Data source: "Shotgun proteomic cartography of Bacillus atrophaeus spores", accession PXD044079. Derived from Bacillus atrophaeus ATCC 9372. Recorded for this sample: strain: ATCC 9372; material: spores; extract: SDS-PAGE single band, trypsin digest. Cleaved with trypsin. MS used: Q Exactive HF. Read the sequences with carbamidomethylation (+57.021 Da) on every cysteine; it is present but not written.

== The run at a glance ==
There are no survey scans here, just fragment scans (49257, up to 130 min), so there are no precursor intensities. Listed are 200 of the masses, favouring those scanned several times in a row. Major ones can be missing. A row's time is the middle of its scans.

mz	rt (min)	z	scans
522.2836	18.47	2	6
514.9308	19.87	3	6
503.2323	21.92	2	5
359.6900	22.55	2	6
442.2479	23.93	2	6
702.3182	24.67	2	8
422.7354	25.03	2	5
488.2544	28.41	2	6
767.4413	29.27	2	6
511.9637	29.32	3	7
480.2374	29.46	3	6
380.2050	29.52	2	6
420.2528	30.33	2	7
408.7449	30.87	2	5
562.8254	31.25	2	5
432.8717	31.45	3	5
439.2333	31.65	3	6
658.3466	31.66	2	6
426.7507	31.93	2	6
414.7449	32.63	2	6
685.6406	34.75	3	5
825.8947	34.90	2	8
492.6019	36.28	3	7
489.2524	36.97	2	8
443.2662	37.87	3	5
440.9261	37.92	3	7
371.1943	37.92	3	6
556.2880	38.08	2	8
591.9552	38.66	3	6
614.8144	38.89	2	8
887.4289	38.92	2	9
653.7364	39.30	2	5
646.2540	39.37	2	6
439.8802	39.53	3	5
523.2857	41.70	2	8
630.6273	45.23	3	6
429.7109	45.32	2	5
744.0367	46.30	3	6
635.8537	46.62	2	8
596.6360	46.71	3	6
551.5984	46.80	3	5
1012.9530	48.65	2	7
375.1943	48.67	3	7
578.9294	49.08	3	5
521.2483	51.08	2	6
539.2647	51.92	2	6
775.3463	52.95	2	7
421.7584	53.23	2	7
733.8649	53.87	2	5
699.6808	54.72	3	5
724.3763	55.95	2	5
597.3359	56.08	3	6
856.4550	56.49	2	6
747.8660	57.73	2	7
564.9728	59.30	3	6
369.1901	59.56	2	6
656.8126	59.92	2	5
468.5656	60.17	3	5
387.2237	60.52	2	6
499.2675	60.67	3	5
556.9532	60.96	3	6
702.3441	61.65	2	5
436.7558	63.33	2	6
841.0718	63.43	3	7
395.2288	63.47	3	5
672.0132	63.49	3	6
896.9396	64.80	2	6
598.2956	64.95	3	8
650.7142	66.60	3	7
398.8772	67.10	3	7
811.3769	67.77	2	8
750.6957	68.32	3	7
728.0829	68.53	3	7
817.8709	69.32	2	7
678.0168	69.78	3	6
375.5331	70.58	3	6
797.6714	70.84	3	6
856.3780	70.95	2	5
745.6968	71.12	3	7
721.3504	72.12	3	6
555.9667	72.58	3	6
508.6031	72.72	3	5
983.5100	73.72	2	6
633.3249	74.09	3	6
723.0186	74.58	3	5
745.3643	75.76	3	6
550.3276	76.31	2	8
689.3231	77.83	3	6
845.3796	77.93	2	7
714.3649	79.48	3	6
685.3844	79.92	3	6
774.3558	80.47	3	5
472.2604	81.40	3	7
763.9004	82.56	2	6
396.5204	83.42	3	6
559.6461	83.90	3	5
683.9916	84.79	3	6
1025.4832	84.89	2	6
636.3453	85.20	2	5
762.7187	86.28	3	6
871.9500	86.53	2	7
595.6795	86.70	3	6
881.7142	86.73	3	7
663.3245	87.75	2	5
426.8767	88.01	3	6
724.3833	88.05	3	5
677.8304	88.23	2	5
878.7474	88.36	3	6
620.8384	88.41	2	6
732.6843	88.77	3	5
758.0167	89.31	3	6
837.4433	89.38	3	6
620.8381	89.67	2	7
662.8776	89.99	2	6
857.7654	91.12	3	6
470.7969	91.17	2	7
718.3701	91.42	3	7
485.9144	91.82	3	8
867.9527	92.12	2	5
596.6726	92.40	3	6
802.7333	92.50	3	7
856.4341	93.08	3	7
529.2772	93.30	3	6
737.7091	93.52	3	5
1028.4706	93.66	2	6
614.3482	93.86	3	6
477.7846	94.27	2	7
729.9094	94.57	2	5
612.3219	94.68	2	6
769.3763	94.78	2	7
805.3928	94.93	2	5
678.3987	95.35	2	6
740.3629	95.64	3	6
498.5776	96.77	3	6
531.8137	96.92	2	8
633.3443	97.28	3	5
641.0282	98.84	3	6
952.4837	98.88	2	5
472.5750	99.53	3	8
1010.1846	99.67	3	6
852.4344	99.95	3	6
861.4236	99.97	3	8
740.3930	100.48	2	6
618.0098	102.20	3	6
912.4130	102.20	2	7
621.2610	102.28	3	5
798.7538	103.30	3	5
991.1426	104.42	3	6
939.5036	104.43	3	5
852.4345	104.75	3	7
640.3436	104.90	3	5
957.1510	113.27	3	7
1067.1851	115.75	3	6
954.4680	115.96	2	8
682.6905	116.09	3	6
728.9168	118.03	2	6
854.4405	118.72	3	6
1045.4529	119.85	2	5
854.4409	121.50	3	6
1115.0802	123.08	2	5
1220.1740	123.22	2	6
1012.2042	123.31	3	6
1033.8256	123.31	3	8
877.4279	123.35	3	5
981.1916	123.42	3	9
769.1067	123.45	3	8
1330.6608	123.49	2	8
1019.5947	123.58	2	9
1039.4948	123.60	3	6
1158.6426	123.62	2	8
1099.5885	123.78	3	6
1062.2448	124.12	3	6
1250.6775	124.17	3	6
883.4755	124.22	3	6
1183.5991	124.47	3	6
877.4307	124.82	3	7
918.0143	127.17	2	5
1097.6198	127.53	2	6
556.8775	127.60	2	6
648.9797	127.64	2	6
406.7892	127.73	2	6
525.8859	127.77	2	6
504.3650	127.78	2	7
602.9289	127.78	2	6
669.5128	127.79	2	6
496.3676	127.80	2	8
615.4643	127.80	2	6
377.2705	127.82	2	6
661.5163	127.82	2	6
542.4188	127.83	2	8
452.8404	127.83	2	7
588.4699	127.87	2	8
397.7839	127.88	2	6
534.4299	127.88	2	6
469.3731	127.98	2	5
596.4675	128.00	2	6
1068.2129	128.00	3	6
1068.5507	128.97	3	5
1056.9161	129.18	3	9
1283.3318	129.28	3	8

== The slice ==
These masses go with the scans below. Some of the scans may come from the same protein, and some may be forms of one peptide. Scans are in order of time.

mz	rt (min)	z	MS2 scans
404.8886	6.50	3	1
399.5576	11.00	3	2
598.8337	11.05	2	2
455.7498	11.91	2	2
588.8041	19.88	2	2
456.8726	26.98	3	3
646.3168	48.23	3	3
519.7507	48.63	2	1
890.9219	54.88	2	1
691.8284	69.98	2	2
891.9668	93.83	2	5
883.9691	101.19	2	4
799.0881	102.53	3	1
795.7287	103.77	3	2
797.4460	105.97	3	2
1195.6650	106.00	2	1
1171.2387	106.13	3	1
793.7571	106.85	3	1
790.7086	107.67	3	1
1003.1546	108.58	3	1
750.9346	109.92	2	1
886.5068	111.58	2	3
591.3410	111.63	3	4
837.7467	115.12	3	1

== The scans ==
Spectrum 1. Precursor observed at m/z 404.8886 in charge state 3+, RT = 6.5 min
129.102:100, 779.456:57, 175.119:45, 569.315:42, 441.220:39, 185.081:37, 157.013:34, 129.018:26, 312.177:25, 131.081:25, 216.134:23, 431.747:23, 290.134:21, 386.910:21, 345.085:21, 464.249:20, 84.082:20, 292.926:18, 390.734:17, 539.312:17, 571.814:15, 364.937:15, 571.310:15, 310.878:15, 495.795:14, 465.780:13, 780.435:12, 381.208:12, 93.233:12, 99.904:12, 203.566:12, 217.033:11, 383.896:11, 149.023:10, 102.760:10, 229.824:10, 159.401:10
Interpretation: ASKM[+15.9949]PLKEHR
Conf.: 0.99
Protein: Malate dehydrogenase (BATR1942_12745, A0ABM5M063)
Ions assigned:
| m/z | ion |
|---|---|
| 779.456 | y6+ |
| 175.119 | y1+ |
| 569.315 | y4+ |
| 441.220 | y3+ |
| 312.177 | y2+ |
| 131.081 | a2+ |
| 84.082 | imm(K-NH3) |
| 539.312 | y9-CH4SO++ |
| 571.814 | y9++ isotope |
| 571.310 | y9++ |
| 381.208 | y9+++ |

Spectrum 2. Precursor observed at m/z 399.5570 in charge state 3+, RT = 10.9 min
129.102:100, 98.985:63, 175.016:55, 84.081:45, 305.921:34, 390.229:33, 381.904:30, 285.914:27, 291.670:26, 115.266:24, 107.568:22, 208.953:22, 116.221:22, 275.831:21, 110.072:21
Interpretation: ASKMPLKEHR
Conf.: 0.60
Protein: Malate dehydrogenase (BATR1942_12745, A0ABM5M063), if the peptide is right
Ions assigned:
| m/z | ion |
|---|---|
| 84.081 | imm(K-NH3) |
| 390.229 | y6++ |
| 110.072 | imm(H) |

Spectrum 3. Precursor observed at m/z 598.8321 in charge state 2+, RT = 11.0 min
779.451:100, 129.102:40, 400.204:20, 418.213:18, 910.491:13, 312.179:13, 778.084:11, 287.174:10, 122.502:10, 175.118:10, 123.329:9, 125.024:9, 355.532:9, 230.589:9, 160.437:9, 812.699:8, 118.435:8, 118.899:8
Compared with scan 1, this peptide measures about 15.99 Da lighter. Recurring here: that scan's y1+, y2+ and y6+.
Interpretation: ASKMPLKEHR
Conf.: 0.90
Protein: Malate dehydrogenase (BATR1942_12745, A0ABM5M063)
Ions assigned:
| m/z | ion |
|---|---|
| 779.451 | y6+ |
| 400.204 | b4-H2O+ |
| 418.213 | b4+ |
| 910.491 | y7+ |
| 312.179 | y2+ |
| 287.174 | b3+ |
| 175.118 | y1+ |

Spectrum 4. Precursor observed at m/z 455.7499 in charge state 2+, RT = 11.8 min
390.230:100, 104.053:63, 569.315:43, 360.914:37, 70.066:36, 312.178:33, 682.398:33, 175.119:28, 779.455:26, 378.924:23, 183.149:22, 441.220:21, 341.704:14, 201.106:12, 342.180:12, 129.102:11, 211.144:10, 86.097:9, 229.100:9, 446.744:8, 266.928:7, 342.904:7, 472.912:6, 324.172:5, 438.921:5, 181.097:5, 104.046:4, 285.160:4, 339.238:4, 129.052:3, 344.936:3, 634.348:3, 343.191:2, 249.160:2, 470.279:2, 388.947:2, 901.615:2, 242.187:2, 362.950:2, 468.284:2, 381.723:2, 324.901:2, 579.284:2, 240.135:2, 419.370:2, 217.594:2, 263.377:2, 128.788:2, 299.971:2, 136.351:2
Relative to scan 3, this peptide measures about 286.16 Da lighter. The peaks in common include that scan's y1+, y2+ and y6+.
Interpretation: MPLKEHR
Conf.: 0.99
Protein: Malate dehydrogenase (BATR1942_12745, A0ABM5M063)
Ions assigned:
| m/z | ion |
|---|---|
| 390.230 | y6++ |
| 104.053 | imm(M) |
| 569.315 | y4+ |
| 70.066 | imm(P) |
| 312.178 | y2+ |
| 682.398 | y5+ |
| 175.119 | y1+ |
| 779.455 | y6+ |
| 183.149 | int. PL-CO |
| 441.220 | y3+ |
| 341.704 | y5++ |
| 201.106 | a2+ |
| 342.180 | b3+ |
| 211.144 | int. PL |
| 86.097 | imm(L/I) |
| 229.100 | b2+ |
| 446.744 | precursor-H2O++ |
| 324.172 | b3-H2O+ |
| 285.160 | y4++ |
| 339.238 | int. PLK |
| 470.279 | b4+ |
| 242.187 | int. LK |
| 468.284 | int. PLKE |

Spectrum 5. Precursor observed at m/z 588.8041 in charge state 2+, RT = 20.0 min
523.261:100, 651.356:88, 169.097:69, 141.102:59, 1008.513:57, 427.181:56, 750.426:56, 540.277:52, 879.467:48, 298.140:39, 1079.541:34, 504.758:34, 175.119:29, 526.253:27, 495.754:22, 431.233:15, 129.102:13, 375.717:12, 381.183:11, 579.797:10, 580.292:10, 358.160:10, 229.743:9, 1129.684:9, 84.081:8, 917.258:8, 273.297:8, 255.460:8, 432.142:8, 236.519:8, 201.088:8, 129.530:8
Interpretation: PAEEVKGYQR
Conf.: 0.99
Protein: Malate dehydrogenase (BATR1942_12745, A0ABM5M063)
Ions assigned:
| m/z | ion |
|---|---|
| 523.261 | y4+ |
| 651.356 | y5+ |
| 169.097 | b2+ |
| 141.102 | a2+ |
| 1008.513 | y8+ |
| 427.181 | b4+ |
| 750.426 | y6+ |
| 540.277 | y9++ |
| 879.467 | y7+ |
| 298.140 | b3+ |
| 1079.541 | y9+ |
| 504.758 | y8++ |
| 175.119 | y1+ |
| 526.253 | b5+ |
| 495.754 | y8-H2O++ |
| 431.233 | y7-H2O++ |
| 375.717 | y6++ |
| 579.797 | precursor-H2O++ |
| 580.292 | precursor-NH3++ |
| 358.160 | int. EEV |
| 84.081 | imm(K-NH3) |
| 201.088 | int. AE |

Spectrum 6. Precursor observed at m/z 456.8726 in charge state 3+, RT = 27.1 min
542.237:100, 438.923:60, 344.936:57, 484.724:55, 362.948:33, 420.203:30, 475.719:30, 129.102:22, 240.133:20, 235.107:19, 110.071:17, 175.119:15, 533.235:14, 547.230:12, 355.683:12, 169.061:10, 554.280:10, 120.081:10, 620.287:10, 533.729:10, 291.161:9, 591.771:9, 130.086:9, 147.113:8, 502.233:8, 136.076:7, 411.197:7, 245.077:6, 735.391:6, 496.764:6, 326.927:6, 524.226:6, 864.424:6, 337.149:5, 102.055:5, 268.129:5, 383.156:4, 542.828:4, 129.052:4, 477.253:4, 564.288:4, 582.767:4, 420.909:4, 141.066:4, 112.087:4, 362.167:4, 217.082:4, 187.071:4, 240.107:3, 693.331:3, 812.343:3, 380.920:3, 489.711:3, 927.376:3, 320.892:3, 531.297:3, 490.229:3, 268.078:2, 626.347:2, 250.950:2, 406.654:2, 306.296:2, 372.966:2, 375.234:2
Interpretation: EGVDEEESYRR
Conf.: 0.99
Protein: Malate dehydrogenase (BATR1942_12745, A0ABM5M063)
Ions assigned:
| m/z | ion |
|---|---|
| 542.237 | y8++ |
| 484.724 | y7++ |
| 420.203 | y6++ |
| 475.719 | y7-H2O++ |
| 175.119 | y1+ |
| 533.235 | y8-H2O++ |
| 355.683 | y5++ |
| 169.061 | b2-H2O+ |
| 620.287 | y10++ |
| 533.729 | y8-NH3++ |
| 291.161 | y4++ |
| 591.771 | y9++ |
| 136.076 | imm(Y) |
| 411.197 | y6-H2O++ |
| 245.077 | int. DE |
| 102.055 | a1+ |
| 268.129 | b3-H2O+ |
| 383.156 | b4-H2O+ |
| 477.253 | y3-NH3+ |
| 564.288 | y4-NH3+ |
| 582.767 | y9-H2O++ |
| 112.087 | imm(R-NH3) |
| 217.082 | int. ES |
| 187.071 | b2+ |
| 693.331 | y5-NH3+ |

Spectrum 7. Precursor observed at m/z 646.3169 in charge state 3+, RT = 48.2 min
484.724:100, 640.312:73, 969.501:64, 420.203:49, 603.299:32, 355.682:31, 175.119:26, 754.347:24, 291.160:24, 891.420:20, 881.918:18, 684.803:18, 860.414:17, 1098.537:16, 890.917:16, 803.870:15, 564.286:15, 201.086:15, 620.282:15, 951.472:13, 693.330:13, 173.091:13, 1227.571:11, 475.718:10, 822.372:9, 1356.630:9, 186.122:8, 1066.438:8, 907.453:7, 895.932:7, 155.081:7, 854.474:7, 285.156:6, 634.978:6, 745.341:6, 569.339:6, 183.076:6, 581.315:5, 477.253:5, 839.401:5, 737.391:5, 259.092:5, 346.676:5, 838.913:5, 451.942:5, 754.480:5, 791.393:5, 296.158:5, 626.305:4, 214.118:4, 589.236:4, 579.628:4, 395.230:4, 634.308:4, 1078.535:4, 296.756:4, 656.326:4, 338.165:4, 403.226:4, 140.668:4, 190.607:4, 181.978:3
Relative to scan 6, the neutral mass is about 568.33 Da heavier. Recurring here: scan 6's y1+, y4++, y5++, y6++, y7++ and y10++.
Interpretation: EALVREGVDEEESYRR
Conf.: 0.99
Protein: Malate dehydrogenase (BATR1942_12745, A0ABM5M063)
Ions assigned:
| m/z | ion |
|---|---|
| 484.724 | y7++ |
| 640.312 | precursor-H2O+++ |
| 969.501 | b9+ |
| 420.203 | y6++ |
| 603.299 | y15+++ |
| 355.682 | y5++ |
| 175.119 | y1+ |
| 754.347 | y12-NH3++ |
| 291.160 | y4++ |
| 881.918 | b15++ |
| 684.803 | y11++ |
| 860.414 | y14-NH3++ |
| 1098.537 | b10+ |
| 803.870 | b14++ |
| 564.286 | y4-NH3+ |
| 201.086 | b2+ |
| 620.282 | y10++ |
| 693.330 | y5-NH3+ |
| 173.091 | a2+ |
| 1227.571 | b11+ |
| 475.718 | y7-H2O++ |
| 822.372 | y6-NH3+ |
| 1356.630 | b12+ |
| 1066.438 | y8-NH3+ |
| 895.932 | y15-NH3++ |
| 854.474 | b8+ |
| 569.339 | b5+ |
| 183.076 | b2-H2O+ |
| 581.315 | y4+ |
| 477.253 | y3-NH3+ |
| 839.401 | y6+ |
| 737.391 | b7-H2O+ |
| 259.092 | int. EE |
| 346.676 | y5-H2O++ |
| 296.158 | b3-H2O+ |
| 395.230 | b4-H2O+ |

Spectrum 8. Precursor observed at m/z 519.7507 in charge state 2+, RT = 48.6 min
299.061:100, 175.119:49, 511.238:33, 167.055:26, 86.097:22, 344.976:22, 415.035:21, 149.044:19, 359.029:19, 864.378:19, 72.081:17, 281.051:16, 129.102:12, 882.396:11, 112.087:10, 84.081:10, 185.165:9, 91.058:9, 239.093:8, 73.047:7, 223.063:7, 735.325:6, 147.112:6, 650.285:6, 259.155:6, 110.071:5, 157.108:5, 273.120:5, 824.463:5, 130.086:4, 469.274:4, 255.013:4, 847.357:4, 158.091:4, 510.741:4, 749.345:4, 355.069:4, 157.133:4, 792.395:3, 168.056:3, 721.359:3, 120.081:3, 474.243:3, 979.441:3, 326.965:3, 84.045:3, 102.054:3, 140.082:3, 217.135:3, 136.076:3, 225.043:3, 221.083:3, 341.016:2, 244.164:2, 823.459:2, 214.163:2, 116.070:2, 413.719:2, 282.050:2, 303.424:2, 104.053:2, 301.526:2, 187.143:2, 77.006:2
Interpretation: RFWCVDR
Conf.: 0.99
Protein: Malate dehydrogenase (BATR1942_12745, A0ABM5M063)
Ions assigned:
| m/z | ion |
|---|---|
| 175.119 | y1+ |
| 511.238 | precursor-NH3++ |
| 864.378 | b6+ |
| 72.081 | imm(V) |
| 882.396 | y6+ |
| 112.087 | imm(R-NH3) |
| 735.325 | y5+ |
| 650.285 | b4+ |
| 157.108 | y1-H2O+ |
| 273.120 | y2-NH3+ |
| 847.357 | b6-NH3+ |
| 158.091 | y1-NH3+ |
| 510.741 | precursor-H2O++ |
| 749.345 | b5+ |
| 721.359 | a5+ |
| 120.081 | imm(F) |

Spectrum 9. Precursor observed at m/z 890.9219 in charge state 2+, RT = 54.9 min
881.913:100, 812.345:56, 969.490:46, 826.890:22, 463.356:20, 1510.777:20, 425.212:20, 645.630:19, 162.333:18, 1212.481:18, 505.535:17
Interpretation: EALVREGVDEEESYR
Conf.: 0.60
Protein: Malate dehydrogenase (BATR1942_12745, A0ABM5M063), if the peptide is right
Ions assigned:
| m/z | ion |
|---|---|
| 881.913 | precursor-H2O++ |
| 812.345 | y6+ |
| 969.490 | b9+ |
| 425.212 | y3+ |
| 1212.481 | y10+ |

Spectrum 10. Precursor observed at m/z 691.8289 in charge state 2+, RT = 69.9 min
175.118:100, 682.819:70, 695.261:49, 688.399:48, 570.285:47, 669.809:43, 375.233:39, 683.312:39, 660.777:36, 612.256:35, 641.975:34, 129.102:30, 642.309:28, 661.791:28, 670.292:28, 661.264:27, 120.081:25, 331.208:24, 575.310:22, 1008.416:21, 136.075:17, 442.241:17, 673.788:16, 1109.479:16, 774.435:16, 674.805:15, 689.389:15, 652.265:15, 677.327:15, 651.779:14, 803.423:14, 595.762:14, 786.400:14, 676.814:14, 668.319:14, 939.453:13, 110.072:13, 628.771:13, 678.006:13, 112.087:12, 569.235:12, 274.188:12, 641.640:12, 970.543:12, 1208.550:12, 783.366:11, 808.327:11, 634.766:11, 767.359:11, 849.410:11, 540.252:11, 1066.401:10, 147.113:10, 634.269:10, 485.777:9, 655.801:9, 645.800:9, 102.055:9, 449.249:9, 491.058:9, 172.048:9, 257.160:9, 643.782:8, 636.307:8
Interpretation: GGEGGSIDLAETVR plus a sodium ion in place of a proton (+21.982 Da), site not determined
Conf.: 0.40
Protein: Malate dehydrogenase (BATR1942_12745, A0ABM5M063), if the peptide is right
Ions assigned:
| m/z | ion |
|---|---|
| 175.118 | y1+ |
| 682.819 | precursor-H2O++ |
| 695.261 | b8+ |
| 688.399 | y6+ |
| 375.233 | y3+ |
| 683.312 | precursor-NH3++ |
| 575.310 | y5+ |
| 1008.416 | b11+ |
| 1109.479 | b12+ |
| 803.423 | y7+ |
| 786.400 | y7-NH3+ |
| 112.087 | imm(R-NH3) |
| 274.188 | y2+ |
| 1208.550 | b13+ |
| 102.055 | imm(E) |
| 257.160 | y2-NH3+ |

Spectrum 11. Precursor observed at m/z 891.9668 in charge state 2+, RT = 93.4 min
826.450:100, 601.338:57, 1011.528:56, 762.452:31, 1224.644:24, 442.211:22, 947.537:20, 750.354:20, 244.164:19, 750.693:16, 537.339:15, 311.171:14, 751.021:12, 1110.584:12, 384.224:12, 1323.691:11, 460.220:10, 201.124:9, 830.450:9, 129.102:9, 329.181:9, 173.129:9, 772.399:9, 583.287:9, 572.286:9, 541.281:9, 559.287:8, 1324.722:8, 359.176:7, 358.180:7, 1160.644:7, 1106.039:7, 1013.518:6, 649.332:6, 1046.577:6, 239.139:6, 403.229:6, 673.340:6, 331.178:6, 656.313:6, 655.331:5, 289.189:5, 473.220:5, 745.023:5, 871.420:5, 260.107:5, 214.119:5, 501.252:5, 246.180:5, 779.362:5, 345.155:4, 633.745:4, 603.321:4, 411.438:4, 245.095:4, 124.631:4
Interpretation: SIAGMVNVGQPGAPM[+15.9949]LPK
Conf.: 0.99
Protein: Malate dehydrogenase (BATR1942_12745, A0ABM5M063)
Ions assigned:
| m/z | ion |
|---|---|
| 826.450 | y8+ |
| 601.338 | y5+ |
| 1011.528 | y10+ |
| 762.452 | y8-CH4SO+ |
| 1224.644 | y12+ |
| 442.211 | b5-H2O+ |
| 244.164 | y2+ |
| 537.339 | y5-CH4SO+ |
| 311.171 | b4-H2O+ |
| 1110.584 | y11+ |
| 1323.691 | y13+ |
| 460.220 | b5+ |
| 201.124 | b2+ |
| 129.102 | y1-H2O+ |
| 329.181 | b4+ |
| 173.129 | a2+ |
| 772.399 | b8+ |
| 583.287 | int. PGAPM[+15.9949]L |
| 541.281 | b6-H2O+ |
| 559.287 | b6+ |
| 359.176 | int. AGMV |
| 358.180 | int. PM[+15.9949]L |
| 1160.644 | y12-CH4SO+ |
| 673.340 | b7+ |
| 656.313 | b7-NH3+ |
| 655.331 | b7-H2O+ |
| 260.107 | int. AGM |
| 214.119 | int. VN |
| 245.095 | int. PM[+15.9949] |

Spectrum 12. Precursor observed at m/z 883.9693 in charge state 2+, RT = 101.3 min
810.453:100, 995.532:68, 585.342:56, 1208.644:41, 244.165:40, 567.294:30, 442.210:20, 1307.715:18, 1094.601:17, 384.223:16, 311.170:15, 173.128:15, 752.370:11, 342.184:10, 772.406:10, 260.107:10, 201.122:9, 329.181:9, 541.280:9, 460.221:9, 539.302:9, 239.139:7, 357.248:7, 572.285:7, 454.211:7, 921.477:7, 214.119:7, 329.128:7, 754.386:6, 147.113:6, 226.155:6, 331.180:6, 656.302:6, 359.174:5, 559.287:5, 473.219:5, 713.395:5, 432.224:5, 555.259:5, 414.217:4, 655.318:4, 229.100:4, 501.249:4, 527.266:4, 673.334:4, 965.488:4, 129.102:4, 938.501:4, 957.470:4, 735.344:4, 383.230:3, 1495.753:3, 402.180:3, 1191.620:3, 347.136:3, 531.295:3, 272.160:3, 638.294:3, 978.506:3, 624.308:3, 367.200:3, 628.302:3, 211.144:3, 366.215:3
Against scan 11, the neutral mass is about 16.00 Da lighter. The peaks in common include scan 11's b2+, b4+, b5+, b6+, b7+, b8+ and y2+. Shifted by that mass: scan 11's y5+ to 585.342, y8+ to 810.453, y10+ to 995.532, y11+ to 1094.601, y12+ to 1208.644.
Interpretation: SIAGMVNVGQPGAPMLPK
Conf.: 0.99
Protein: Malate dehydrogenase (BATR1942_12745, A0ABM5M063)
Ions assigned:
| m/z | ion |
|---|---|
| 810.453 | y8+ |
| 995.532 | y10+ |
| 585.342 | y5+ |
| 1208.644 | y12+ |
| 244.165 | y2+ |
| 567.294 | int. PGAPML |
| 442.210 | b5-H2O+ |
| 1307.715 | y13+ |
| 1094.601 | y11+ |
| 311.170 | b4-H2O+ |
| 173.128 | a2+ |
| 342.184 | int. PML |
| 772.406 | b8+ |
| 260.107 | int. AGM |
| 201.122 | b2+ |
| 329.181 | b4+ |
| 541.280 | b6-H2O+ |
| 460.221 | b5+ |
| 357.248 | y3+ |
| 454.211 | int. PGAPM |
| 921.477 | y9-NH3+ |
| 214.119 | int. VN |
| 754.386 | b8-H2O+ |
| 147.113 | y1+ |
| 226.155 | y2-H2O+ |
| 656.302 | b7-NH3+ |
| 359.174 | int. AGMV |
| 559.287 | b6+ |
| 713.395 | y7+ |
| 432.224 | a5+ |
| 655.318 | b7-H2O+ |
| 229.100 | int. PM |
| 673.334 | b7+ |
| 129.102 | y1-H2O+ |
| 938.501 | y9+ |
| 957.470 | b10+ |
| 402.180 | int. GMVN |
| 1191.620 | y12-NH3+ |
| 531.295 | a6+ |
| 272.160 | b3+ |
| 978.506 | y10-NH3+ |
| 211.144 | int. LP |

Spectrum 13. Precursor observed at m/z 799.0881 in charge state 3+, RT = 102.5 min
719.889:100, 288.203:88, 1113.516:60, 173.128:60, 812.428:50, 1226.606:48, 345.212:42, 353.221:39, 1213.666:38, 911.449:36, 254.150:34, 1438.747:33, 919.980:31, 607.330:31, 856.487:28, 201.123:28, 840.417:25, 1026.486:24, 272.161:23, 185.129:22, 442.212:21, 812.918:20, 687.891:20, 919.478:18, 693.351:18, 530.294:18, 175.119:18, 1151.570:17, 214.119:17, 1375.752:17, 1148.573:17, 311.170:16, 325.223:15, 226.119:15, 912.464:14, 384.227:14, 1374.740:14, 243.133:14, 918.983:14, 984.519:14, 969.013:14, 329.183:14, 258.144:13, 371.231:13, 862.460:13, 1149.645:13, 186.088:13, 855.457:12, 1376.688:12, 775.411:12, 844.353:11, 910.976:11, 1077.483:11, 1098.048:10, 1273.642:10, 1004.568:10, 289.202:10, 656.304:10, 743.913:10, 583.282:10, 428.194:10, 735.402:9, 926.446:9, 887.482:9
Against scan 11, the neutral mass is about 612.32 Da heavier. The peaks in common include scan 11's b2+ and b4+. Moved by the same mass: scan 11's y2+ to 856.487 (y7+ here), y5+ to 1213.666 (y10+ here).
Interpretation: SIAGMVNVGQPGAPM[+15.9949]LPKVEDLR
Conf.: 0.90
Protein: Malate dehydrogenase (BATR1942_12745, A0ABM5M063)
Ions assigned:
| m/z | ion |
|---|---|
| 719.889 | y13++ |
| 288.203 | y2+ |
| 173.128 | a2+ |
| 812.428 | y15++ |
| 1213.666 | y10+ |
| 254.150 | b3-H2O+ |
| 919.980 | y17++ 2nd isotope |
| 607.330 | y10++ |
| 856.487 | y7+ |
| 201.123 | b2+ |
| 272.161 | b3+ |
| 185.129 | int. IA |
| 442.212 | b5-H2O+ |
| 687.891 | y13-CH4SO++ |
| 919.478 | y17++ isotope |
| 175.119 | y1+ |
| 214.119 | int. VN |
| 311.170 | b4-H2O+ |
| 325.223 | int. PKV |
| 226.119 | int. QP |
| 918.983 | y17++ |
| 329.183 | b4+ |
| 186.088 | int. GQ |
| 775.411 | y14-NH3++ |
| 656.304 | b7-NH3+ |

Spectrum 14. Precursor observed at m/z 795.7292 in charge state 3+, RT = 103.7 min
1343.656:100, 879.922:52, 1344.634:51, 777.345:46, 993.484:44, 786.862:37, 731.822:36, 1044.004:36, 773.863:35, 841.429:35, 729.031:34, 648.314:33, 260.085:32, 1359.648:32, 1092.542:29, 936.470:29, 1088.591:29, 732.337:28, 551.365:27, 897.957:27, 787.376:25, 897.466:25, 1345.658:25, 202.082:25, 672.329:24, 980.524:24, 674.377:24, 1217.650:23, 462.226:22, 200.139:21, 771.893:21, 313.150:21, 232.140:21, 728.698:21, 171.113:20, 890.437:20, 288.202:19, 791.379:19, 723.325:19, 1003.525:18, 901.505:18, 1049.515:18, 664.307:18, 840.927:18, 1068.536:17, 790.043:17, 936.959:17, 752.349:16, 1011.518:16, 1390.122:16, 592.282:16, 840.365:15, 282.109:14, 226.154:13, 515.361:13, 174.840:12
Interpretation: SNPTNLSEAKPQDLIEWTEGR
Conf.: 0.99
Protein: Malate dehydrogenase (BATR1942_12745, A0ABM5M063)
Ions assigned:
| m/z | ion |
|---|---|
| 1343.656 | y11+ |
| 879.922 | y15++ |
| 777.345 | y6+ |
| 993.484 | y17++ |
| 1044.004 | y18++ |
| 729.031 | y19+++ isotope |
| 648.314 | y5+ |
| 1092.542 | y19++ |
| 936.470 | y16++ |
| 202.082 | b2+ |
| 672.329 | y11++ |
| 462.226 | y4+ |
| 771.893 | y13++ |
| 313.150 | int. NPT |
| 232.140 | y2+ |
| 728.698 | y19+++ |
| 890.437 | y7+ |
| 1003.525 | y8+ |
| 1068.536 | b19-H2O++ |
| 790.043 | precursor-NH3+++ |
| 282.109 | b3-NH3+ |

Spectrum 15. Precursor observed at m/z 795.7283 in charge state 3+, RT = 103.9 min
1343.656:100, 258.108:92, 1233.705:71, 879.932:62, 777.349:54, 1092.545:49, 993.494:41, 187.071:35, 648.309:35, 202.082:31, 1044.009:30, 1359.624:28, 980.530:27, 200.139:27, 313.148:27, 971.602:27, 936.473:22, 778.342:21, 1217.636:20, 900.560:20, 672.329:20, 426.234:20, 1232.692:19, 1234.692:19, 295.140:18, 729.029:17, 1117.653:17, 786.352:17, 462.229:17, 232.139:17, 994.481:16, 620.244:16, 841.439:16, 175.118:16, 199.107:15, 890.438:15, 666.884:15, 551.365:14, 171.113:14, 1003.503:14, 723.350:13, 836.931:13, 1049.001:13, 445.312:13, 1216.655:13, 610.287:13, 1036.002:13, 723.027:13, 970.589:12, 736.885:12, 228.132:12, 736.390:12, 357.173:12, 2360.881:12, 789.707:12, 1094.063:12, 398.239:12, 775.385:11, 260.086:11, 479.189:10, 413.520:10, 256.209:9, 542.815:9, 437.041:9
Same precursor as scan 14 and at about the same time. Shared peaks include scan 14's y7+, y11+, y11++, y15++, y16++, y17++, y18++ and y19++.
Interpretation: SNPTNLSEAKPQDLIEWTEGR
Conf.: 0.99
Protein: Malate dehydrogenase (BATR1942_12745, A0ABM5M063)
Ions assigned:
| m/z | ion |
|---|---|
| 1343.656 | y11+ |
| 879.932 | y15++ |
| 777.349 | y6+ |
| 1092.545 | y19++ |
| 993.494 | y17++ |
| 648.309 | y5+ |
| 202.082 | b2+ |
| 1044.009 | y18++ |
| 313.148 | int. NPT |
| 936.473 | y16++ |
| 672.329 | y11++ |
| 426.234 | int. PTNL |
| 295.140 | int. NPT-H2O |
| 462.229 | y4+ |
| 232.139 | y2+ |
| 175.118 | y1+ |
| 890.438 | y7+ |
| 610.287 | b6-NH3+ |
| 357.173 | int. QDL |

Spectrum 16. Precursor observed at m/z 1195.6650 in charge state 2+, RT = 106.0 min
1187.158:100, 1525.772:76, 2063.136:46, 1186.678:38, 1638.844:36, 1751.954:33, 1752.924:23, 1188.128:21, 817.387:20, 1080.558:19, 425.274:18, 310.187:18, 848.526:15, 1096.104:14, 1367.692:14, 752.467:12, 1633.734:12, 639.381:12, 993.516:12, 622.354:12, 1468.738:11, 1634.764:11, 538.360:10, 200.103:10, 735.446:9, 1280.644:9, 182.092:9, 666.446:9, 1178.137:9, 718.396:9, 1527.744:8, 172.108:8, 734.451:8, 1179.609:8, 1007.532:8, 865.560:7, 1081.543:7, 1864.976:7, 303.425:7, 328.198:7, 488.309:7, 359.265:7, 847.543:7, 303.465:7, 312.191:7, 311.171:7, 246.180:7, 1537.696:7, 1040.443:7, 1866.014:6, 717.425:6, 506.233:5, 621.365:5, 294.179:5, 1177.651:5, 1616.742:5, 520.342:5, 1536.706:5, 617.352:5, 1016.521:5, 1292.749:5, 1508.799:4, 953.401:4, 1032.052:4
Interpretation: QAKPTILIGTSTVSGAFTEEIVK
Conf.: 0.99
Protein: Malate dehydrogenase (BATR1942_12745, A0ABM5M063)
Ions assigned:
| m/z | ion |
|---|---|
| 1187.158 | precursor-NH3++ |
| 1525.772 | y15+ |
| 2063.136 | y20+ |
| 1186.678 | precursor-H2O++ |
| 1638.844 | y16+ |
| 1751.954 | y17+ |
| 1080.558 | y10+ |
| 425.274 | int. PTIL |
| 310.187 | b3-H2O+ |
| 848.526 | b8-NH3+ |
| 1096.104 | y21++ |
| 1367.692 | y13+ |
| 752.467 | b7+ |
| 639.381 | b6+ |
| 993.516 | y9+ |
| 622.354 | b6-NH3+ |
| 1468.738 | y14+ |
| 538.360 | int. PTILI |
| 200.103 | b2+ |
| 735.446 | b7-NH3+ |
| 182.092 | b2-H2O+ |
| 718.396 | y6+ |
| 172.108 | a2+ |
| 734.451 | b7-H2O+ |
| 1179.609 | y11+ |
| 1007.532 | b20-H2O++ |
| 865.560 | b8+ |
| 328.198 | b3+ |
| 488.309 | y4+ |
| 359.265 | y3+ |
| 847.543 | b8-H2O+ |
| 312.191 | int. PTI |
| 311.171 | b3-NH3+ |
| 246.180 | y2+ |
| 621.365 | b6-H2O+ |
| 294.179 | int. PTI-H2O |
| 617.352 | y5+ |
| 1016.521 | b20++ |
| 1292.749 | b13-H2O+ |
| 1032.052 | y20++ |

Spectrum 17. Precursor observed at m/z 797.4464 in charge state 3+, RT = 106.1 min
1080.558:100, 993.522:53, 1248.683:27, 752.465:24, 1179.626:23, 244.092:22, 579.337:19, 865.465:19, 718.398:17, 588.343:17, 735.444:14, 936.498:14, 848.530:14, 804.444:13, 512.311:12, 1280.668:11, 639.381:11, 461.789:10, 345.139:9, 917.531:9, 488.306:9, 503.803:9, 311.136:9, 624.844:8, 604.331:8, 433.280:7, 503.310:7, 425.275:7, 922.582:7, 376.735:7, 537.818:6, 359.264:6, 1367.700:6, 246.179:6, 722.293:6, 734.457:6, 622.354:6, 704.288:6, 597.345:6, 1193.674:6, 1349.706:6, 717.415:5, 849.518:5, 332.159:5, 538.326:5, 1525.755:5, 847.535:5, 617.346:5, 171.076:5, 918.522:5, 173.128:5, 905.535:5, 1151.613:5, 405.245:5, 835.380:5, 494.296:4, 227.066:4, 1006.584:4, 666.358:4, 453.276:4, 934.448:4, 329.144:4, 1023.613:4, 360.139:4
Same neutral mass as scan 16, at another charge and at about the same time. Recurring here: scan 16's y4+, y5+, y6+, y9+, y10+, y11+, y13+ and y15+.
Interpretation: QAKPTILIGTSTVSGAFTEEIVK
Conf.: 0.99
Protein: Malate dehydrogenase (BATR1942_12745, A0ABM5M063)
Ions assigned:
| m/z | ion |
|---|---|
| 1080.558 | y10+ |
| 993.522 | y9+ |
| 752.465 | b7+ |
| 1179.626 | y11+ |
| 865.465 | y7+ |
| 718.398 | y6+ |
| 735.444 | b7-NH3+ |
| 936.498 | y8+ |
| 848.530 | b8-NH3+ |
| 512.311 | b10++ |
| 1280.668 | y12+ |
| 639.381 | b6+ |
| 461.789 | b9++ |
| 488.306 | y4+ |
| 503.803 | b10-NH3++ |
| 433.280 | b8++ |
| 503.310 | b10-H2O++ |
| 425.275 | int. PTIL |
| 376.735 | b7++ |
| 359.264 | y3+ |
| 1367.700 | y13+ |
| 246.179 | y2+ |
| 734.457 | b7-H2O+ |
| 622.354 | b6-NH3+ |
| 597.345 | b12-H2O++ |
| 1193.674 | b12-H2O+ |
| 1525.755 | y15+ |
| 847.535 | b8-H2O+ |
| 617.346 | y5+ |
| 905.535 | b9-NH3+ |
| 1006.584 | b10-NH3+ |
| 453.276 | b9-NH3++ |
| 1023.613 | b10+ |
| 360.139 | int. TEE |

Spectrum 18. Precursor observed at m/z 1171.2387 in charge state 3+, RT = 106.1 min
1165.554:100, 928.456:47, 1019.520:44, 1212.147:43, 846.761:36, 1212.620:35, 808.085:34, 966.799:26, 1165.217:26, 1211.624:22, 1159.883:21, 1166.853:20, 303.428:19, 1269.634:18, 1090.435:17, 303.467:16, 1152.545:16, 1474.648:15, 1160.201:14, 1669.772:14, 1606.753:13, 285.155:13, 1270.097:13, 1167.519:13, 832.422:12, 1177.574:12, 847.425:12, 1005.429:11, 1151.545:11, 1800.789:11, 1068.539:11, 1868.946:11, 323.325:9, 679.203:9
Interpretation: NGLLTDDMDDLRDFQVPYARPAEEVKGYQR
Conf.: 0.60
Protein: Malate dehydrogenase (BATR1942_12745, A0ABM5M063), if the peptide is right
Ions assigned:
| m/z | ion |
|---|---|
| 1165.554 | precursor-NH3+++ |
| 1019.520 | y17++ |
| 1165.217 | precursor-H2O+++ |
| 1211.624 | y20++ |
| 1090.435 | b10+ |
| 1474.648 | b13+ |
| 285.155 | b3+ |
| 832.422 | y14++ |
| 1068.539 | y18-NH3++ |

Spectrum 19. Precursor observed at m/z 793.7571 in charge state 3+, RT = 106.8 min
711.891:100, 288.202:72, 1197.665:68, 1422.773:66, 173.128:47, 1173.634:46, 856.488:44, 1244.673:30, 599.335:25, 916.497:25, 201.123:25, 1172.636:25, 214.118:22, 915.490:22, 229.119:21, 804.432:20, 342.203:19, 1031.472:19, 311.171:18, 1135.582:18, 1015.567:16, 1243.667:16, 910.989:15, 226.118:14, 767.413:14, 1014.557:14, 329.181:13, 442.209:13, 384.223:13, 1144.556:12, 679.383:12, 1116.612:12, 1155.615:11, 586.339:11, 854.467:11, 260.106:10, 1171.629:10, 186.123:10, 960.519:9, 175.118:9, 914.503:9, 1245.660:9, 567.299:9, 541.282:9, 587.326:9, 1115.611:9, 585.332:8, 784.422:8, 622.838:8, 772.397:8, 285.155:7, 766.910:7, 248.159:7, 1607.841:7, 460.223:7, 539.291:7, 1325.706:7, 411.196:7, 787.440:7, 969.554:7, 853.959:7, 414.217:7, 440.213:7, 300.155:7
Compared with scan 13, this peptide measures about 15.99 Da lighter. The peaks in common include that scan's b2+, b4+, y1+, y2+ and y7+. Shifted by that mass, divided by the ion's charge: that scan's y10+ to 1197.665, y10++ to 599.335, y13++ to 711.891, y15++ to 804.432, y17++ to 910.989.
Interpretation: SIAGMVNVGQPGAPMLPKVEDLR
Conf.: 0.99
Protein: Malate dehydrogenase (BATR1942_12745, A0ABM5M063)
Ions assigned:
| m/z | ion |
|---|---|
| 711.891 | y13++ |
| 288.202 | y2+ |
| 1197.665 | y10+ |
| 1422.773 | y13+ |
| 173.128 | a2+ |
| 856.488 | y7+ |
| 599.335 | y10++ |
| 201.123 | b2+ |
| 214.118 | int. VN |
| 915.490 | b19-H2O++ |
| 229.119 | int. VE |
| 804.432 | y15++ |
| 311.171 | b4-H2O+ |
| 910.989 | y17++ |
| 226.118 | int. QP |
| 767.413 | y14-NH3++ |
| 329.181 | b4+ |
| 442.209 | b5-H2O+ |
| 854.467 | y16++ isotope |
| 260.106 | int. AGM |
| 186.123 | int. VN-CO |
| 960.519 | y18++ |
| 175.118 | y1+ |
| 541.282 | b6-H2O+ |
| 772.397 | b8+ |
| 285.155 | int. VGQ |
| 766.910 | y14-H2O++ |
| 1607.841 | y15+ |
| 460.223 | b5+ |
| 1325.706 | y12+ |
| 853.959 | y16++ |

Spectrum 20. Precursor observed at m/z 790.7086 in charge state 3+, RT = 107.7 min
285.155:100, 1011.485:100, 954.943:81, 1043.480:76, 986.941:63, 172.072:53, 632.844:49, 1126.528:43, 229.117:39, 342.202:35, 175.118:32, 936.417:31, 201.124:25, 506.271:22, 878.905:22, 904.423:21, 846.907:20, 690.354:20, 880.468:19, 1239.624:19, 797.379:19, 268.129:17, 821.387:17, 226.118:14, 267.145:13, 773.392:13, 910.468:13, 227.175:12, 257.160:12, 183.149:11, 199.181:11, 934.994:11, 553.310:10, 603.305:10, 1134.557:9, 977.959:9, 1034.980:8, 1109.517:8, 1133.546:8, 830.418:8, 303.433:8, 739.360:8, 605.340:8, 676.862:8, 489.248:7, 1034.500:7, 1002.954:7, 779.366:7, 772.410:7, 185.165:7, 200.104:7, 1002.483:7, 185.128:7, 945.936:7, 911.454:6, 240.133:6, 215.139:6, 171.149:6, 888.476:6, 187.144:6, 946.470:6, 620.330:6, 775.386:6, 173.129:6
Interpretation: NGLLTDDM[+15.9949]DDLRDFQVPYAR
Conf.: 0.99
Protein: Malate dehydrogenase (BATR1942_12745, A0ABM5M063)
Ions assigned:
| m/z | ion |
|---|---|
| 285.155 | b3+ |
| 1011.485 | y17-CH4SO++ |
| 954.943 | y16-CH4SO++ |
| 1043.480 | y17++ |
| 986.941 | y16++ |
| 172.072 | b2+ |
| 632.844 | y10++ |
| 229.117 | int. DL |
| 175.118 | y1+ |
| 936.417 | y15++ |
| 201.124 | int. DL-CO |
| 506.271 | y4+ |
| 878.905 | y14++ |
| 846.907 | y14-CH4SO++ |
| 690.354 | y11++ |
| 880.468 | y7+ |
| 268.129 | b3-NH3+ |
| 821.387 | y13++ |
| 267.145 | b3-H2O+ |
| 227.175 | int. LL |
| 257.160 | a3+ |
| 199.181 | int. LL-CO |
| 739.360 | y12-NH3++ |
| 605.340 | y5+ |
| 489.248 | y4-NH3+ |
| 215.139 | int. LT |
| 187.144 | int. LT-CO |

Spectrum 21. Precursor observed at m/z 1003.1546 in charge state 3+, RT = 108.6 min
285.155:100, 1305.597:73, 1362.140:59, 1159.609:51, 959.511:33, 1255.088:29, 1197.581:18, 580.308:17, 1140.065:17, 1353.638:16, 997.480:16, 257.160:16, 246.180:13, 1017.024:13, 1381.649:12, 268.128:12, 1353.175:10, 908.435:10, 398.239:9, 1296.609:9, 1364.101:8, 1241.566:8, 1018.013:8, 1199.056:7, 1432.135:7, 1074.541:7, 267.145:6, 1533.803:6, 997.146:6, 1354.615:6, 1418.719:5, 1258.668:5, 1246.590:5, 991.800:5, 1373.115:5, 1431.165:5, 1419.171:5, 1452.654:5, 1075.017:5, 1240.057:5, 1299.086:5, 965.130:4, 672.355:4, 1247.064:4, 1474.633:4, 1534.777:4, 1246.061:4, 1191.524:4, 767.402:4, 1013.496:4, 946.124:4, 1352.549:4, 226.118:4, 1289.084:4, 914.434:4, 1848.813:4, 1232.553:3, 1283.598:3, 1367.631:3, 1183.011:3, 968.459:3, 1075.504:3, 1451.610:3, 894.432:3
Compared with scan 20, this peptide measures about 637.34 Da heavier. Shared peaks include that scan's b3+. Moved by the same mass, divided by the ion's charge: that scan's y13++ to 1140.065 (y19++ here), y14++ to 1197.581 (y20++ here), y15++ to 1255.088 (y21++ here), y16++ to 1305.597 (y22++ here), y17++ to 1362.140 (y23++ here).
Interpretation: NGLLTDDMDDLRDFQVPYARPAEEVK
Conf.: 0.99
Protein: Malate dehydrogenase (BATR1942_12745, A0ABM5M063)
Ions assigned:
| m/z | ion |
|---|---|
| 285.155 | b3+ |
| 1305.597 | y22++ |
| 1362.140 | y23++ |
| 1159.609 | y10+ |
| 959.511 | y16++ |
| 1255.088 | y21++ |
| 1197.581 | y20++ |
| 580.308 | y10++ |
| 1140.065 | y19++ |
| 1353.638 | y23-NH3++ |
| 997.480 | precursor-NH3+++ |
| 257.160 | a3+ |
| 246.180 | y2+ |
| 1017.024 | y17++ |
| 1381.649 | b24++ |
| 268.128 | b3-NH3+ |
| 908.435 | y23+++ |
| 398.239 | b4+ |
| 1296.609 | y22-H2O++ |
| 1074.541 | y18++ |
| 267.145 | b3-H2O+ |
| 1533.803 | y13+ |
| 997.146 | precursor-H2O+++ |
| 1418.719 | y24++ |
| 1258.668 | y11+ |
| 1246.590 | y21-NH3++ |
| 1373.115 | b24-NH3++ |
| 1431.165 | b25++ |
| 672.355 | y6+ |
| 1474.633 | b13+ |
| 1246.061 | y21-H2O++ |
| 767.402 | y13++ |
| 946.124 | y24+++ |
| 1848.813 | b16+ |

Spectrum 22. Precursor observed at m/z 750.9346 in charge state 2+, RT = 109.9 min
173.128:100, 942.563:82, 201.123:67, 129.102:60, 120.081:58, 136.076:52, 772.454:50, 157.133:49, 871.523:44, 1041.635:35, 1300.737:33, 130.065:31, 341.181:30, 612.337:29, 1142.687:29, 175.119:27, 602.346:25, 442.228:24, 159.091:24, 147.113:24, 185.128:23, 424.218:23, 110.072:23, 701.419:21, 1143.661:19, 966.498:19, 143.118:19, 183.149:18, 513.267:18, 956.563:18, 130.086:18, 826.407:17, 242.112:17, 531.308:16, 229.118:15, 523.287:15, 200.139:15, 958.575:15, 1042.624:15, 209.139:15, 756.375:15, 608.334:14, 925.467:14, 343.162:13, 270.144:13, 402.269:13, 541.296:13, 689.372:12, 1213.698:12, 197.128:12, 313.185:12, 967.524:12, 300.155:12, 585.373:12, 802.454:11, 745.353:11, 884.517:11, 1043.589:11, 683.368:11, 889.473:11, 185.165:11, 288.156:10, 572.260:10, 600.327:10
Interpretation: TVSATVAVAVAEAAIK
Conf.: 0.99
Protein: Malate dehydrogenase (BATR1942_12745, A0ABM5M063)
Ions assigned:
| m/z | ion |
|---|---|
| 173.128 | a2+ |
| 942.563 | y10+ |
| 201.123 | b2+ |
| 129.102 | y1-H2O+ |
| 772.454 | y8+ |
| 157.133 | int. AI-CO |
| 871.523 | y9+ |
| 1041.635 | y11+ |
| 1300.737 | y14+ |
| 341.181 | b4-H2O+ |
| 612.337 | b7-H2O+ |
| 1142.687 | y12+ |
| 602.346 | y6+ |
| 442.228 | b5-H2O+ |
| 147.113 | y1+ |
| 185.128 | int. AI |
| 701.419 | y7+ |
| 130.086 | y1-NH3+ |
| 531.308 | y5+ |
| 343.162 | int. AEAA |
| 270.144 | b3-H2O+ |
| 402.269 | y4+ |
| 541.296 | b6-H2O+ |
| 1213.698 | y13+ |
| 300.155 | int. VAE |
| 288.156 | b3+ |

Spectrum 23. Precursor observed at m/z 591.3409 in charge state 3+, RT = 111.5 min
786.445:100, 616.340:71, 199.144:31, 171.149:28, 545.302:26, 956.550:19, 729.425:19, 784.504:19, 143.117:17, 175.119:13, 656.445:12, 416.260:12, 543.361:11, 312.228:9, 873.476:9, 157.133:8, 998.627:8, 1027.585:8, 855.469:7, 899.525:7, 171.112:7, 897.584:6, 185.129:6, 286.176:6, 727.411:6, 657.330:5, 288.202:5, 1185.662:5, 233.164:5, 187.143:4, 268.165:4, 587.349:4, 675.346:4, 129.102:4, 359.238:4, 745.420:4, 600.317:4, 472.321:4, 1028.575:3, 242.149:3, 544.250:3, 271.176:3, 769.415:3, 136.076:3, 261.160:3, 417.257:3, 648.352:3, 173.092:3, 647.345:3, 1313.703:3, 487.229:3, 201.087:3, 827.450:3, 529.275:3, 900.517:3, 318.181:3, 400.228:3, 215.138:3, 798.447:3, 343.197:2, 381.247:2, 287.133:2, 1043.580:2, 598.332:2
Interpretation: VVIFGAGTAGIGIAEQLR
Conf.: 0.99
Protein: Malate dehydrogenase (BATR1942_12745, A0ABM5M063)
Ions assigned:
| m/z | ion |
|---|---|
| 786.445 | y7+ |
| 616.340 | y5+ |
| 199.144 | b2+ |
| 171.149 | a2+ |
| 545.302 | y4+ |
| 956.550 | y9+ |
| 729.425 | y6+ |
| 143.117 | int. GI-CO |
| 175.119 | y1+ |
| 416.260 | y3+ |
| 312.228 | b3+ |
| 873.476 | b10+ |
| 157.133 | int. IA-CO |
| 1027.585 | y10+ |
| 855.469 | b10-H2O+ |
| 899.525 | y8+ |
| 171.112 | int. GI |
| 185.129 | int. IA |
| 727.411 | b8-H2O+ |
| 288.202 | y2+ |
| 1185.662 | y12+ |
| 233.164 | int. IF-CO |
| 587.349 | b6+ |
| 745.420 | b8+ |
| 242.149 | int. QL |
| 271.176 | y2-NH3+ |
| 769.415 | y7-NH3+ |
| 261.160 | int. IF |
| 648.352 | y14-H2O++ |
| 173.092 | int. TA |
| 1313.703 | y14+ |
| 201.087 | int. AE |
| 318.181 | int. IFG |
| 798.447 | b9-H2O+ |
| 343.197 | int. TAGI |
| 287.133 | int. GAGT |
| 1043.580 | b12+ |
| 598.332 | y5-H2O+ |

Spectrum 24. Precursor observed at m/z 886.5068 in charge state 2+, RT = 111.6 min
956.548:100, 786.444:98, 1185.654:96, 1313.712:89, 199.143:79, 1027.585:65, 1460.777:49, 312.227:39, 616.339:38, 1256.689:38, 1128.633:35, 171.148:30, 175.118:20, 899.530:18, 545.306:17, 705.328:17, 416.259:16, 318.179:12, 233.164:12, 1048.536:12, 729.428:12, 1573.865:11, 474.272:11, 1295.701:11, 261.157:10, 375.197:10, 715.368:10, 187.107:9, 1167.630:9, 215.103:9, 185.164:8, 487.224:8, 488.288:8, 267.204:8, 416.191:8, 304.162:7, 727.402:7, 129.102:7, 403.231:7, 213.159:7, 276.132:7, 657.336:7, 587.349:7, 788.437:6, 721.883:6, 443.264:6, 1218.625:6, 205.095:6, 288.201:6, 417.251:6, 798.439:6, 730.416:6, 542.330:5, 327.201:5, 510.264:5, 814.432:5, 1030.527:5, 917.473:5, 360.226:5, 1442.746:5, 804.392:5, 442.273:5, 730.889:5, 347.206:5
Same neutral mass as scan 23, at another charge and at about the same time. The peaks in common include that scan's y5+, y6+, y7+, y8+, y9+, y10+, y12+ and y14+.
Interpretation: VVIFGAGTAGIGIAEQLR
Conf.: 0.99
Protein: Malate dehydrogenase (BATR1942_12745, A0ABM5M063)
Ions assigned:
| m/z | ion |
|---|---|
| 956.548 | y9+ |
| 786.444 | y7+ |
| 1185.654 | y12+ |
| 1313.712 | y14+ |
| 199.143 | b2+ |
| 1027.585 | y10+ |
| 1460.777 | y15+ |
| 312.227 | b3+ |
| 616.339 | y5+ |
| 1256.689 | y13+ |
| 1128.633 | y11+ |
| 171.148 | a2+ |
| 175.118 | y1+ |
| 899.530 | y8+ |
| 545.306 | y4+ |
| 416.259 | y3+ |
| 318.179 | int. IFG |
| 233.164 | int. IF-CO |
| 729.428 | y6+ |
| 1573.865 | y16+ |
| 1295.701 | y14-H2O+ |
| 261.157 | int. IF |
| 185.164 | int. VI-CO |
| 213.159 | int. VI |
| 276.132 | int. FGA |
| 587.349 | b6+ |
| 721.883 | y15-H2O++ |
| 205.095 | int. FG |
| 288.201 | y2+ |
| 360.226 | int. VIF |
| 730.889 | y15++ |

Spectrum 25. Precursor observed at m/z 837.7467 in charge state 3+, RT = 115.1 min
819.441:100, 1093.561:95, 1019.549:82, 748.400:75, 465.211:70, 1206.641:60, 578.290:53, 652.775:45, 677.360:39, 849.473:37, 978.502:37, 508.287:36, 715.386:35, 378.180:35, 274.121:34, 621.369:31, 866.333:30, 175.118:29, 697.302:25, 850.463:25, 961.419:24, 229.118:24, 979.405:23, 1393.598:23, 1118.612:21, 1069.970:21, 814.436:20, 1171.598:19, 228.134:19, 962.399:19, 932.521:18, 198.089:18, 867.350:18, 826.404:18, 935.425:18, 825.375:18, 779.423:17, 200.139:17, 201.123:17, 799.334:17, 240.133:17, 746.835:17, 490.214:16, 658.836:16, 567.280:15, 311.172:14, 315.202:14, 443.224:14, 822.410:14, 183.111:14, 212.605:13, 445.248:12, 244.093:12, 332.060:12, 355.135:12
Interpretation: ICTFNDDIQGTGAVSLAAVLSCAK
Conf.: 0.99
Protein: Malate dehydrogenase (BATR1942_12745, A0ABM5M063)
Ions assigned:
| m/z | ion |
|---|---|
| 819.441 | y8+ |
| 1019.549 | y10+ |
| 748.400 | y7+ |
| 465.211 | y4+ |
| 578.290 | y5+ |
| 677.360 | y6+ |
| 378.180 | y3+ |
| 274.121 | b2+ |
| 866.333 | b7+ |
| 229.118 | int. DI |
| 979.405 | b8+ |
| 1393.598 | b13+ |
| 1118.612 | y11+ |
| 814.436 | y17-H2O++ |
| 228.134 | int. GAV |
| 962.399 | b8-NH3+ |
| 932.521 | y9+ |
| 200.139 | y2-H2O+ |
| 201.123 | y2-NH3+ |

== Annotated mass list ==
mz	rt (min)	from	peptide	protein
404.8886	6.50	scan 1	ASKM[+15.9949]PLKEHR	Malate dehydrogenase (A0ABM5M063)
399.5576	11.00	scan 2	ASKMPLKEHR (uncertain)	Malate dehydrogenase (A0ABM5M063), if the peptide is right
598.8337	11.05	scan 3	ASKMPLKEHR	Malate dehydrogenase (A0ABM5M063)
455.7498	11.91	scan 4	MPLKEHR	Malate dehydrogenase (A0ABM5M063)
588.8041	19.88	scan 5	PAEEVKGYQR	Malate dehydrogenase (A0ABM5M063)
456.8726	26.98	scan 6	EGVDEEESYRR	Malate dehydrogenase (A0ABM5M063)
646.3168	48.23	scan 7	EALVREGVDEEESYRR	Malate dehydrogenase (A0ABM5M063)
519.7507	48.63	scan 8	RFWCVDR	Malate dehydrogenase (A0ABM5M063)
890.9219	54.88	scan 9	EALVREGVDEEESYR (uncertain)	Malate dehydrogenase (A0ABM5M063), if the peptide is right
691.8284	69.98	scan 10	GGEGGSIDLAETVR and a sodium ion in place of a proton (+21.982 Da), position not fixed by the fragments (only a guess)	Malate dehydrogenase (A0ABM5M063), if the peptide is right
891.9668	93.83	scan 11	SIAGMVNVGQPGAPM[+15.9949]LPK	Malate dehydrogenase (A0ABM5M063)
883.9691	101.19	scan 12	SIAGMVNVGQPGAPMLPK	Malate dehydrogenase (A0ABM5M063)
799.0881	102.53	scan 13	SIAGMVNVGQPGAPM[+15.9949]LPKVEDLR	Malate dehydrogenase (A0ABM5M063)
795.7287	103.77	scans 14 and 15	SNPTNLSEAKPQDLIEWTEGR	Malate dehydrogenase (A0ABM5M063)
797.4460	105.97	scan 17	QAKPTILIGTSTVSGAFTEEIVK	Malate dehydrogenase (A0ABM5M063)
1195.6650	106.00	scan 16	QAKPTILIGTSTVSGAFTEEIVK	Malate dehydrogenase (A0ABM5M063)
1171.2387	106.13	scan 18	NGLLTDDMDDLRDFQVPYARPAEEVKGYQR (uncertain)	Malate dehydrogenase (A0ABM5M063), if the peptide is right
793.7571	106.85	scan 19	SIAGMVNVGQPGAPMLPKVEDLR	Malate dehydrogenase (A0ABM5M063)
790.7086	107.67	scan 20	NGLLTDDM[+15.9949]DDLRDFQVPYAR	Malate dehydrogenase (A0ABM5M063)
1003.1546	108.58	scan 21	NGLLTDDMDDLRDFQVPYARPAEEVK	Malate dehydrogenase (A0ABM5M063)
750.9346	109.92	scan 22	TVSATVAVAVAEAAIK	Malate dehydrogenase (A0ABM5M063)
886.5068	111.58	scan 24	VVIFGAGTAGIGIAEQLR	Malate dehydrogenase (A0ABM5M063)
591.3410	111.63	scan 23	VVIFGAGTAGIGIAEQLR	Malate dehydrogenase (A0ABM5M063)
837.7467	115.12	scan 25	ICTFNDDIQGTGAVSLAAVLSCAK	Malate dehydrogenase (A0ABM5M063)

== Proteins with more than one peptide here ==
- Scans 1, 3, 4, 5, 6, 7, 8, 11, 12, 13, 14, 15, 16, 17, 19, 20, 21, 22, 23, 24 and 25: 15 peptides of Malate dehydrogenase (BATR1942_12745, A0ABM5M063). These scans cover residues 267-370, 385-407, 422-442 and 498-536 of its 566 residues. Scans 2, 9, 10 and 18 may belong here too.